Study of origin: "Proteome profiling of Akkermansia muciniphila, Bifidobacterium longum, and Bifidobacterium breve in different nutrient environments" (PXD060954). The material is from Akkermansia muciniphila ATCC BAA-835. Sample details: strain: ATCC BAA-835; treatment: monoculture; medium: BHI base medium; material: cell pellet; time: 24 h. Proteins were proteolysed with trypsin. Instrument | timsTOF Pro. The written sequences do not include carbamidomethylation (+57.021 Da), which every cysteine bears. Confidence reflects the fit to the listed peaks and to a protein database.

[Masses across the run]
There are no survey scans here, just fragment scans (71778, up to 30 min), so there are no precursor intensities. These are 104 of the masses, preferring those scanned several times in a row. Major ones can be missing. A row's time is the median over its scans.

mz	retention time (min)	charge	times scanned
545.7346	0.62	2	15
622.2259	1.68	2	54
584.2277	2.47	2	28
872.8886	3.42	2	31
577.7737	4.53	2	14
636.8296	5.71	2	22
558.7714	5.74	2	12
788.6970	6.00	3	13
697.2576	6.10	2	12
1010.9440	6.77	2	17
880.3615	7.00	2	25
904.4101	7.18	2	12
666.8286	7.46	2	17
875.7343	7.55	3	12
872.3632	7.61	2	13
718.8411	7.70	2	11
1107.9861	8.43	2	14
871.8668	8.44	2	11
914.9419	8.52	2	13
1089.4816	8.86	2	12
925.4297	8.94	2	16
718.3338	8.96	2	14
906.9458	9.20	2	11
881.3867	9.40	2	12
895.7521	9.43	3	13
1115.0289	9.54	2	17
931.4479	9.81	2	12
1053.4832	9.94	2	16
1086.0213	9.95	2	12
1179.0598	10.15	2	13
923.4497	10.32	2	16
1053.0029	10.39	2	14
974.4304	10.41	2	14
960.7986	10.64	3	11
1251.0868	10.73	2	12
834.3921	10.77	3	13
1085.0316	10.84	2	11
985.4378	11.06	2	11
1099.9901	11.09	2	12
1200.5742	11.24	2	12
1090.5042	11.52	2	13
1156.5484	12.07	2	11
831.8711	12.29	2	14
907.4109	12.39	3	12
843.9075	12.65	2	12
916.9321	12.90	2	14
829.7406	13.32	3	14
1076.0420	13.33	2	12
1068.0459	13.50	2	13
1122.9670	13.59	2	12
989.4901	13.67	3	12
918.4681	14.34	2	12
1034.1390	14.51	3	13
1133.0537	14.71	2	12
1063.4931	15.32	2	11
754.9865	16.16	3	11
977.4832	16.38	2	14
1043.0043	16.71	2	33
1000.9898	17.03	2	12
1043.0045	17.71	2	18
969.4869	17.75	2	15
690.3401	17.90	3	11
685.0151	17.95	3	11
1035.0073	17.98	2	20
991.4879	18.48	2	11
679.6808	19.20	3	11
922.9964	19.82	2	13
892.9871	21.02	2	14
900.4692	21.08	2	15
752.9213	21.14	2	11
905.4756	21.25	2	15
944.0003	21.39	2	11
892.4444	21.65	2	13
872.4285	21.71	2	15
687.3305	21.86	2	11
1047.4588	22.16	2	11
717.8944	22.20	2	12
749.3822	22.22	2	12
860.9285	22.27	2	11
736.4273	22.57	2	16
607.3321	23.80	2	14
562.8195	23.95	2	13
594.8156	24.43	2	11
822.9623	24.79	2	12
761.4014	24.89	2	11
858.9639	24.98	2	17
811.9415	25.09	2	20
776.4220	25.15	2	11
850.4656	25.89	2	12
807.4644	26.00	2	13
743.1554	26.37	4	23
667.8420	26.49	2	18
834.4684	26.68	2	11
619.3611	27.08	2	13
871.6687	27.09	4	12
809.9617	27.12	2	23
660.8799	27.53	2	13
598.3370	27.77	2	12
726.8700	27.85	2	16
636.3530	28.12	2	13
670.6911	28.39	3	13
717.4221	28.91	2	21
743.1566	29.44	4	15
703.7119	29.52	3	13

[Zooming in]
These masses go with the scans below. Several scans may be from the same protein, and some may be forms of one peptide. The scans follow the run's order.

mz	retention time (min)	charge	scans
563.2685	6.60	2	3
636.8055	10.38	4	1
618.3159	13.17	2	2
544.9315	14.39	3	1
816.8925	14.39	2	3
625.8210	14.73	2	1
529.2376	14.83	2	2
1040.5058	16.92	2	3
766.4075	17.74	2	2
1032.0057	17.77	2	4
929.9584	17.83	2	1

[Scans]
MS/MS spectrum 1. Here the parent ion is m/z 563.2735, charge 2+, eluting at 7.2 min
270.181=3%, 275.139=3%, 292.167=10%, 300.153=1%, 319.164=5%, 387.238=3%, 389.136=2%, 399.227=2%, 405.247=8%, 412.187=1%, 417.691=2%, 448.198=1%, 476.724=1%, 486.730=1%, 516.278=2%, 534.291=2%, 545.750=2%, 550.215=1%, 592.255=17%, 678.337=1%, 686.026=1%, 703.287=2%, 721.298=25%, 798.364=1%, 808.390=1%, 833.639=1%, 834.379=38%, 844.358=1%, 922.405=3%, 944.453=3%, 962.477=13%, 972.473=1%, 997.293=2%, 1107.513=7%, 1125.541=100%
Suggested sequence: YKIEGSEDGK - very high
Protein: Coagulation factor 5/8 type domain protein (Amuc_0803, B2UQA1)
Explained peaks: 275.14 [b_2-NH3]; 292.17 [b_2]; 300.15 [int. IEG]; 319.16 [y_3]; 387.24 [b_3-H2O]; 405.25 [b_3]; 417.69 [y_8 2+]; 448.20 [y_4]; 516.28 [b_4-H2O]; 534.29 [b_4]; 592.26 [y_6]; 678.34 [b_6]; 703.29 [y_7-H2O]; 721.30 [y_7]; 834.38 [y_8]; 922.41 [b_8]; 944.45 [y_9-H2O]; 962.48 [y_9]; 1125.54 [prec]

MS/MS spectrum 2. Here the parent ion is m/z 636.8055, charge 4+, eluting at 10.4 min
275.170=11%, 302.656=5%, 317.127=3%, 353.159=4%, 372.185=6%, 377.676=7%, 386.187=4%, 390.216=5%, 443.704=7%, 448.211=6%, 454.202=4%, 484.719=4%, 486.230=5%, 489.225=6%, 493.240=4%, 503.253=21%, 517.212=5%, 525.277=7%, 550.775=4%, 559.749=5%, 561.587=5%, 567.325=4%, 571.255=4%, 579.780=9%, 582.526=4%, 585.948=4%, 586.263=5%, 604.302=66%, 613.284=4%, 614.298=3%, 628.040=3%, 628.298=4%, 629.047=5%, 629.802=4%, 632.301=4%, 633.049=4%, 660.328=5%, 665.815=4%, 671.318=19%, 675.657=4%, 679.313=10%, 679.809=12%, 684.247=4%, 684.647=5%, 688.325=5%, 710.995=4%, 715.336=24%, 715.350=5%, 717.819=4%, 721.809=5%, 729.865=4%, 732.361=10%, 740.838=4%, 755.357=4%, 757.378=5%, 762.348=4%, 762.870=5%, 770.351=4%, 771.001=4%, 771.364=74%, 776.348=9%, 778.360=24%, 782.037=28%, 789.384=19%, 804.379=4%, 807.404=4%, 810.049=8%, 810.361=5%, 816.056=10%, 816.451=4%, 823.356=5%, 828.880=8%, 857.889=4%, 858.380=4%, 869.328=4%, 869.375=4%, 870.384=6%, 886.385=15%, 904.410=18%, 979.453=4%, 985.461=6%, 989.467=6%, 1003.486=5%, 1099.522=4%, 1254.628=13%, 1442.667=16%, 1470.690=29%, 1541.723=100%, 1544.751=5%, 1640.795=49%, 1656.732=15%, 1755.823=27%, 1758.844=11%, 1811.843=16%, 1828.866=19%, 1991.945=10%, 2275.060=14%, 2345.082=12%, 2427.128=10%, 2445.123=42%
Suggested sequence: VTASGHYGSDRPELAVDGQTNNAGK - very high
Protein: Coagulation factor 5/8 type domain protein (Amuc_0803, B2UQA1)
Explained peaks: 275.17 [y_3]; 302.66 [y_6 2+]; 372.19 [y_4-NH3]; 386.19 [y_8-H2O 2+]; 443.70 [y_9-H2O 2+]; 486.23 [y_5-NH3]; 493.24 [y_10-H2O 2+]; 503.25 [y_5]; 585.95 [b_17 3+]; 604.30 [y_6]; 632.30 [prec-H2O 4+]; 679.31 [b_13 2+]; 679.81 [b_13 2+ M+1]; 715.34 [y_7-NH3]; 732.36 [y_7]; 755.36 [b_8-H2O]; 771.36 [b_15 2+]; 782.04 [y_23 3+]; 789.38 [y_8]; 886.39 [y_9-H2O]; 904.41 [y_9]; 985.46 [y_10-H2O]; 1003.49 [y_10]; 1470.69 [b_14]; 1541.72 [b_15]; 1640.80 [b_16]; 1755.82 [b_17]; 1811.84 [y_18-NH3]; 1828.87 [y_18]; 1991.95 [y_19]; 2427.13 [y_24-H2O]; 2445.12 [y_24]

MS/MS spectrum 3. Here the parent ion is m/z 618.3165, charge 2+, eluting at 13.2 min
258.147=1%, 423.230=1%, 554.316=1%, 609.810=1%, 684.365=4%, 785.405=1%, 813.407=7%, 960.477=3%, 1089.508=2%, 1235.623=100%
Suggested sequence: LRDGLEEFEK - high
Protein: Coagulation factor 5/8 type domain protein (Amuc_0803, B2UQA1)
Explained peaks: 258.15 [y_2-H2O]; 609.81 [prec-NH3 2+]; 684.37 [b_6]; 813.41 [b_7]; 960.48 [b_8]; 1089.51 [b_9]; 1235.62 [prec]

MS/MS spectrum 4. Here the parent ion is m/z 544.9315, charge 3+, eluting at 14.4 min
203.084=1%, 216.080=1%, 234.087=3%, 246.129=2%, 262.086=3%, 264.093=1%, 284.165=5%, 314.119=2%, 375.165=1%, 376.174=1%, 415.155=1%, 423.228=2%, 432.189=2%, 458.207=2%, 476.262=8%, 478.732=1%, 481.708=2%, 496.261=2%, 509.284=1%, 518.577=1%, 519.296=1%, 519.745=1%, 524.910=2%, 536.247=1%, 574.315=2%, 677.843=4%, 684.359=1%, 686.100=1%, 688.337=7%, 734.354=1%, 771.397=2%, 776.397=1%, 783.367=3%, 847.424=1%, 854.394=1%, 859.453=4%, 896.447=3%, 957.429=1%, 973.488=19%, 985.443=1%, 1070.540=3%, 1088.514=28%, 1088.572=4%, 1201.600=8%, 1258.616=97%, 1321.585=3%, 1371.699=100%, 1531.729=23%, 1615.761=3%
Suggested sequence: TCIGLDERPDAMVR - very high
Protein: Coagulation factor 5/8 type domain protein (Amuc_0803, B2UQA1)
Explained peaks: 203.08 [int. AM]; 234.09 [a_2]; 262.09 [b_2]; 375.17 [b_3]; 432.19 [b_4]; 476.26 [y_4]; 478.73 [y_8-NH3 2+]; 536.25 [y_9-NH3 2+]; 677.84 [y_12-NH3 2+]; 688.34 [y_6]; 973.49 [y_8]; 1088.51 [y_9]; 1201.60 [y_10]; 1258.62 [y_11]; 1371.70 [y_12]; 1531.73 [y_13]

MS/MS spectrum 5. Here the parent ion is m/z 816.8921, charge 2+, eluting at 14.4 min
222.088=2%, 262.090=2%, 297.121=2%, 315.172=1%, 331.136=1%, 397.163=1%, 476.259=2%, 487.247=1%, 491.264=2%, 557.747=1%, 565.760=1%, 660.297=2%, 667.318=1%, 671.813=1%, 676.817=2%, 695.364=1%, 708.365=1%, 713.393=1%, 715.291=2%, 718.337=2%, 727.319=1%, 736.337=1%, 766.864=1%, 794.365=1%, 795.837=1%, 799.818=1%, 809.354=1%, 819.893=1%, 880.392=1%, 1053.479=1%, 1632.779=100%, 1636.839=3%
Suggested sequence: TCIGLDERPDAMVR - low
Protein: Coagulation factor 5/8 type domain protein (Amuc_0803, B2UQA1), if the peptide is right
Explained peaks: 262.09 [b_2]; 476.26 [y_4]; 487.25 [y_8 2+]; 660.30 [b_6]; 1632.78 [prec]

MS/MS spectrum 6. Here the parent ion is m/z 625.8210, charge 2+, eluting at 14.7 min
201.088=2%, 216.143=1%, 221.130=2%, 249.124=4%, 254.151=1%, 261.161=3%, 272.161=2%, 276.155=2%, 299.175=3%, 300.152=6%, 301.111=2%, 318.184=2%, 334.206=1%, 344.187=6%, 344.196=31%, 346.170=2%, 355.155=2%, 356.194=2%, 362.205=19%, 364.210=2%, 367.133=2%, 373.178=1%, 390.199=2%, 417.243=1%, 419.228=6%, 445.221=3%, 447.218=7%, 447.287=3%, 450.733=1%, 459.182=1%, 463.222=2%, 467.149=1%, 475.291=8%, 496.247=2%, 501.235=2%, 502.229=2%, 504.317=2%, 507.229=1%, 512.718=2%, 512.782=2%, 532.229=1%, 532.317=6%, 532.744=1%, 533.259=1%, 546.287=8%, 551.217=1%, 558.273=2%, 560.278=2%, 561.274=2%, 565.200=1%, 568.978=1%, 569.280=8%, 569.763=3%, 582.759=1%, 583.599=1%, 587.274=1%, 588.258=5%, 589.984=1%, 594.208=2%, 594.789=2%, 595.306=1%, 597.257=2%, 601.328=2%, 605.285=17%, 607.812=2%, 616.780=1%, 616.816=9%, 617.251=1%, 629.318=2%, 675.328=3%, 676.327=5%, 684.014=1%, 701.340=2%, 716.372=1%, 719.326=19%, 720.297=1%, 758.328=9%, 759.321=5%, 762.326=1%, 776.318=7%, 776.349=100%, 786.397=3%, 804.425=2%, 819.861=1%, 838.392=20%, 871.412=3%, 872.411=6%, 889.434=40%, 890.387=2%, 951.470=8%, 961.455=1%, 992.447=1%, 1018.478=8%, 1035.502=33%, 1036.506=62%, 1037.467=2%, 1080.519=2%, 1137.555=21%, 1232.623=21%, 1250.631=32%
Suggested sequence: ITFLGNSAGNEK - very high
Protein: Coagulation factor 5/8 type domain protein (Amuc_0803, B2UQA1)
Explained peaks: 221.13 [int. TF-CO]; 249.12 [int. TF]; 261.16 [int. FL]; 276.16 [y_2]; 318.18 [int. FLG]; 334.21 [a_3]; 344.20 [b_3-H2O]; 362.21 [b_3]; 373.18 [y_3-NH3]; 390.20 [y_3]; 419.23 [int. TFLG]; 445.22 [y_9 2+]; 447.22 [y_4]; 475.29 [b_4]; 501.24 [y_5-NH3]; 504.32 [a_5]; 532.32 [b_5]; 560.28 [y_11-H2O 2+]; 569.28 [y_11 2+]; 587.27 [y_6-H2O]; 588.26 [y_6-NH3]; 605.29 [y_6]; 616.82 [prec-H2O 2+]; 629.32 [b_6-NH3]; 716.37 [b_7-NH3]; 719.33 [y_7]; 759.32 [y_8-NH3]; 776.35 [y_8]; 804.43 [b_8]; 871.41 [y_9-H2O]; 872.41 [y_9-NH3]; 889.43 [y_9]; 1018.48 [y_10-H2O]; 1036.51 [y_10]; 1137.56 [y_11]; 1250.63 [prec]

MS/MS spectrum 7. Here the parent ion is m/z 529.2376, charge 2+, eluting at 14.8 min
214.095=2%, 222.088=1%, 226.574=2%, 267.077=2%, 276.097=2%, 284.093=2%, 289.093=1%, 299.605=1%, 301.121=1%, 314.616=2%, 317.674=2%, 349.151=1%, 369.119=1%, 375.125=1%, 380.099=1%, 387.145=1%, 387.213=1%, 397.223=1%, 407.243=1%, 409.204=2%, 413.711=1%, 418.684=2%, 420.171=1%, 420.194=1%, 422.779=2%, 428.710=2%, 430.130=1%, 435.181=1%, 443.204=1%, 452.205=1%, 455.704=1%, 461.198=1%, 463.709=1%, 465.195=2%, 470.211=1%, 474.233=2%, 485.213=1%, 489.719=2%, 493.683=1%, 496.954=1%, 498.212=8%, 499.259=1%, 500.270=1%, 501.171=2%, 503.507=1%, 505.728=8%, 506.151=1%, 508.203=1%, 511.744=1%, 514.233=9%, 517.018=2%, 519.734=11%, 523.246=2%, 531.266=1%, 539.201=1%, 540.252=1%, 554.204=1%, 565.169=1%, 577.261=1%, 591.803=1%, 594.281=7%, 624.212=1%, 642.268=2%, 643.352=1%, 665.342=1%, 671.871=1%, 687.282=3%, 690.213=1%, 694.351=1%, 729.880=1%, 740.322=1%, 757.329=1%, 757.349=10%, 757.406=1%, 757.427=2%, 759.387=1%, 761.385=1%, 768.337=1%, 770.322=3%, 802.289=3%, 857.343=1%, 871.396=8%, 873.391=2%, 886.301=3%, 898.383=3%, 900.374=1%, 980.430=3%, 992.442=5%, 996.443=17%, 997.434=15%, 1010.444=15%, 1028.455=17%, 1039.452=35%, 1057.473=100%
Suggested sequence: WNYANFDK - high
Protein: Coagulation factor 5/8 type domain protein (Amuc_0803, B2UQA1)
Explained peaks: 301.12 [b_2]; 409.20 [y_3]; 523.25 [y_4]; 577.26 [y_5-NH3]; 594.28 [y_5]; 740.32 [y_6-NH3]; 757.35 [y_6]; 871.40 [y_7]

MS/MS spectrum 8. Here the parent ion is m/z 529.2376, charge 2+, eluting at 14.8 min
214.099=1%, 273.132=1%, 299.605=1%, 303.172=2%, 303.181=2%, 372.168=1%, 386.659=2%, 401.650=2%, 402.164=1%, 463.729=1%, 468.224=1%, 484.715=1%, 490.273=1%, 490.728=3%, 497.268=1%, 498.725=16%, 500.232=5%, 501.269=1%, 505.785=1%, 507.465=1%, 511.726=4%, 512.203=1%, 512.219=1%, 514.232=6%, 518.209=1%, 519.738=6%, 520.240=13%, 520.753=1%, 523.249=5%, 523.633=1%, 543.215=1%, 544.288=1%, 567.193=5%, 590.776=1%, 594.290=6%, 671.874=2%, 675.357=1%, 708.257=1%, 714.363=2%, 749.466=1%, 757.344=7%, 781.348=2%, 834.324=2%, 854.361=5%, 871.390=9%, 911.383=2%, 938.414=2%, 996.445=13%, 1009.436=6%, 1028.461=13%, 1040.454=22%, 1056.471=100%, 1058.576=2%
Same precursor as scan 7 and at about the same time. Recurring here: scan 7's y_4, y_5, y_6 and y_7.
Suggested sequence: WNYANFDK - very high
Protein: Coagulation factor 5/8 type domain protein (Amuc_0803, B2UQA1)
Explained peaks: 273.13 [a_2]; 518.21 [b_4-NH3]; 520.24 [prec-H2O 2+]; 523.25 [y_4]; 594.29 [y_5]; 757.34 [y_6]; 854.36 [y_7-NH3]; 871.39 [y_7]; 911.38 [b_7]

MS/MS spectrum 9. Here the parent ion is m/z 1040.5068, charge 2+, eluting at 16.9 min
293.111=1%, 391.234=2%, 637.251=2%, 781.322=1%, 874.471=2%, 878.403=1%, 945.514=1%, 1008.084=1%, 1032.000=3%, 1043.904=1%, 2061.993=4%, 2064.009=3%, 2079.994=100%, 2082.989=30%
Suggested sequence: M[+15.9949]LADQSSNSIAATPEGVPFK isolated at M+1 - low
Protein: Coagulation factor 5/8 type domain protein (Amuc_0803, B2UQA1), if the peptide is right
Explained peaks: 391.23 [y_3]; 874.47 [y_8]; 945.51 [y_9]

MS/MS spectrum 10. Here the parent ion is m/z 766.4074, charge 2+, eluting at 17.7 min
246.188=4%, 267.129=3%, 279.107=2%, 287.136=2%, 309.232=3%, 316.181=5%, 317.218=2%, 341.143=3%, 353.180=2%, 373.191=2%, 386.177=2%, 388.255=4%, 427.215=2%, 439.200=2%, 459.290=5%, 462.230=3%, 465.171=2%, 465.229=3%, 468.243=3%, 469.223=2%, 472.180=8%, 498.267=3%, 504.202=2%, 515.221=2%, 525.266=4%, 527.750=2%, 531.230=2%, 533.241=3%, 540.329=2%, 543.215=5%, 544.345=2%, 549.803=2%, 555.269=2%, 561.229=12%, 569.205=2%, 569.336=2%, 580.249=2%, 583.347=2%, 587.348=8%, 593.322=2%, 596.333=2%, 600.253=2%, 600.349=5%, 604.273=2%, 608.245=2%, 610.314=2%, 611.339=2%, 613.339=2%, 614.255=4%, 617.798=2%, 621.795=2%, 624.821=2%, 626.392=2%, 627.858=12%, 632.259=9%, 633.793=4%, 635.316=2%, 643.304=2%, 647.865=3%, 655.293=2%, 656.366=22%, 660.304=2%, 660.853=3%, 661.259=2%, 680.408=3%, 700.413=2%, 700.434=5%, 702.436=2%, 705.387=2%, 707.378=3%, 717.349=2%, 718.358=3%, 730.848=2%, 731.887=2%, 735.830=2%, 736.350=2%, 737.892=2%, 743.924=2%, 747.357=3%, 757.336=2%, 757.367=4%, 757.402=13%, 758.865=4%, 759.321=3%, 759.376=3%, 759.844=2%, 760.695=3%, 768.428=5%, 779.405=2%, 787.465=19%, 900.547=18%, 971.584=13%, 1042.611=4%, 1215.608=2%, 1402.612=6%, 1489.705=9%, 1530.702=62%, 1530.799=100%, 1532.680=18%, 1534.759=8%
Suggested sequence: GYGPDAALSLQAAAVK - very high
Protein: Coagulation factor 5/8 type domain protein (Amuc_0803, B2UQA1)
Explained peaks: 317.22 [y_3]; 341.14 [int. GPDA]; 388.26 [y_4]; 459.29 [y_5]; 468.24 [int. PDAAL]; 472.18 [b_5-H2O]; 543.22 [b_6-H2O]; 561.23 [b_6]; 587.35 [y_6]; 604.27 [a_7]; 614.26 [b_7-H2O]; 627.86 [y_13 2+]; 632.26 [b_7]; 656.37 [y_14 2+]; 700.43 [y_7]; 737.89 [y_15 2+]; 757.40 [prec-H2O 2+]; 787.47 [y_8]; 900.55 [y_9]; 971.58 [y_10]; 1042.61 [y_11]; 1215.61 [b_13]

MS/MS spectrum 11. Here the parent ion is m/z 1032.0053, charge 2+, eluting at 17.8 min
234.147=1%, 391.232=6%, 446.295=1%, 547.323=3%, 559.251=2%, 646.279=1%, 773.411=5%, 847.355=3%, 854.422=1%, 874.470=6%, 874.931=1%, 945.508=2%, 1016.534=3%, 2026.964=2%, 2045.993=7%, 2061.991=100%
Suggested sequence: MLADQSSNSIAATPEGVPFK - high
Protein: Coagulation factor 5/8 type domain protein (Amuc_0803, B2UQA1)
Explained peaks: 391.23 [y_3]; 547.32 [y_5]; 559.25 [b_5]; 646.28 [b_6]; 773.41 [y_7]; 847.36 [b_8]; 874.47 [y_8]; 945.51 [y_9]; 1016.53 [y_10]

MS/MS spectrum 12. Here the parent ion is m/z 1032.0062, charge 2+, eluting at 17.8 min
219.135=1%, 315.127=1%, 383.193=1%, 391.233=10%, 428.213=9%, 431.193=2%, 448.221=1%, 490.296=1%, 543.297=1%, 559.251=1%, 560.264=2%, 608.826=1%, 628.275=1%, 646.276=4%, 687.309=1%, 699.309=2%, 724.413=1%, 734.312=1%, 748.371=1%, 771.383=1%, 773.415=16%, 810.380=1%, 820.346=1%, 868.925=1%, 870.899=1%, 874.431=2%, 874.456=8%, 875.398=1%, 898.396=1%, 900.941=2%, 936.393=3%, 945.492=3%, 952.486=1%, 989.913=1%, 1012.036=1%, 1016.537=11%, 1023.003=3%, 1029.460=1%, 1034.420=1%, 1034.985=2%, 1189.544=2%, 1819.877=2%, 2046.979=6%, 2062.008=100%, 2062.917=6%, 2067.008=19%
The same precursor as scan 11 and at about the same time. The peaks in common include scan 11's b_5, b_6, y_3, y_7, y_8, y_9 and y_10.
Suggested sequence: MLADQSSNSIAATPEGVPFK - very high
Protein: Coagulation factor 5/8 type domain protein (Amuc_0803, B2UQA1)
Explained peaks: 315.13 [int. ADQ]; 383.19 [int. PEGV]; 391.23 [y_3]; 428.21 [int. LADQ]; 431.19 [b_4]; 490.30 [y_4]; 559.25 [b_5]; 608.83 [y_12 2+]; 628.28 [b_6-H2O]; 646.28 [b_6]; 773.42 [y_7]; 874.43 [y_17 2+]; 874.46 [y_8]; 900.94 [y_18-H2O 2+]; 945.49 [y_9]; 1016.54 [y_10]; 1023.00 [prec-H2O 2+]; 1029.46 [b_10-H2O]; 1189.54 [b_12]

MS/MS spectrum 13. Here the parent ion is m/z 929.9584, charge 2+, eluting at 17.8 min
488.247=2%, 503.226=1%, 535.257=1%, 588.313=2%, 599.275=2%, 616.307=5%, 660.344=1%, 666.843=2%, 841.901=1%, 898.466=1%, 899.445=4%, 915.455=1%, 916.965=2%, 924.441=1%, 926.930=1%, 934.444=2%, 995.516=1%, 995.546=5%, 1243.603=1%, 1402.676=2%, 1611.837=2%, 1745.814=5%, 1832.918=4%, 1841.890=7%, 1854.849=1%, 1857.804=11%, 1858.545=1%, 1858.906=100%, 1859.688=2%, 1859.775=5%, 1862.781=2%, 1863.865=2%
Suggested sequence: IPYNGAPGQEMLQDAVR - high
Protein: Coagulation factor 5/8 type domain protein (Amuc_0803, B2UQA1)
Explained peaks: 488.25 [b_4]; 588.31 [y_5]; 599.28 [b_6-NH3]; 616.31 [b_6]; 1243.60 [y_11]; 1745.81 [y_16]; 1858.91 [prec]

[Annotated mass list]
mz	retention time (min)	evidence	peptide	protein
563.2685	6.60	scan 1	YKIEGSEDGK	Coagulation factor 5/8 type domain protein (B2UQA1)
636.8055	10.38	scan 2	VTASGHYGSDRPELAVDGQTNNAGK	Coagulation factor 5/8 type domain protein (B2UQA1)
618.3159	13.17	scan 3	LRDGLEEFEK	Coagulation factor 5/8 type domain protein (B2UQA1)
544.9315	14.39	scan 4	TCIGLDERPDAMVR	Coagulation factor 5/8 type domain protein (B2UQA1)
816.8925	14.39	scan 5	TCIGLDERPDAMVR (uncertain)	Coagulation factor 5/8 type domain protein (B2UQA1), if the peptide is right
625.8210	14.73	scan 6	ITFLGNSAGNEK	Coagulation factor 5/8 type domain protein (B2UQA1)
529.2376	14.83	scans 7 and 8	WNYANFDK	Coagulation factor 5/8 type domain protein (B2UQA1)
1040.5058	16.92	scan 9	M[+15.9949]LADQSSNSIAATPEGVPFK isolated at M+1 (uncertain)	Coagulation factor 5/8 type domain protein (B2UQA1), if the peptide is right
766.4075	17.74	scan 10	GYGPDAALSLQAAAVK	Coagulation factor 5/8 type domain protein (B2UQA1)
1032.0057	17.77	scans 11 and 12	MLADQSSNSIAATPEGVPFK	Coagulation factor 5/8 type domain protein (B2UQA1)
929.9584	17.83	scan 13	IPYNGAPGQEMLQDAVR	Coagulation factor 5/8 type domain protein (B2UQA1)

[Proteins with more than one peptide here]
- Scans 1, 2, 3, 4, 6, 7, 8, 10, 11, 12 and 13: 9 peptides of Coagulation factor 5/8 type domain protein (Amuc_0803, B2UQA1). These scans cover residues 53-77, 115-124, 128-147, 158-169, 178-193, 198-214, 416-423, 496-509 and 645-654 of its 712 residues. Scans 5 and 9 may belong here too.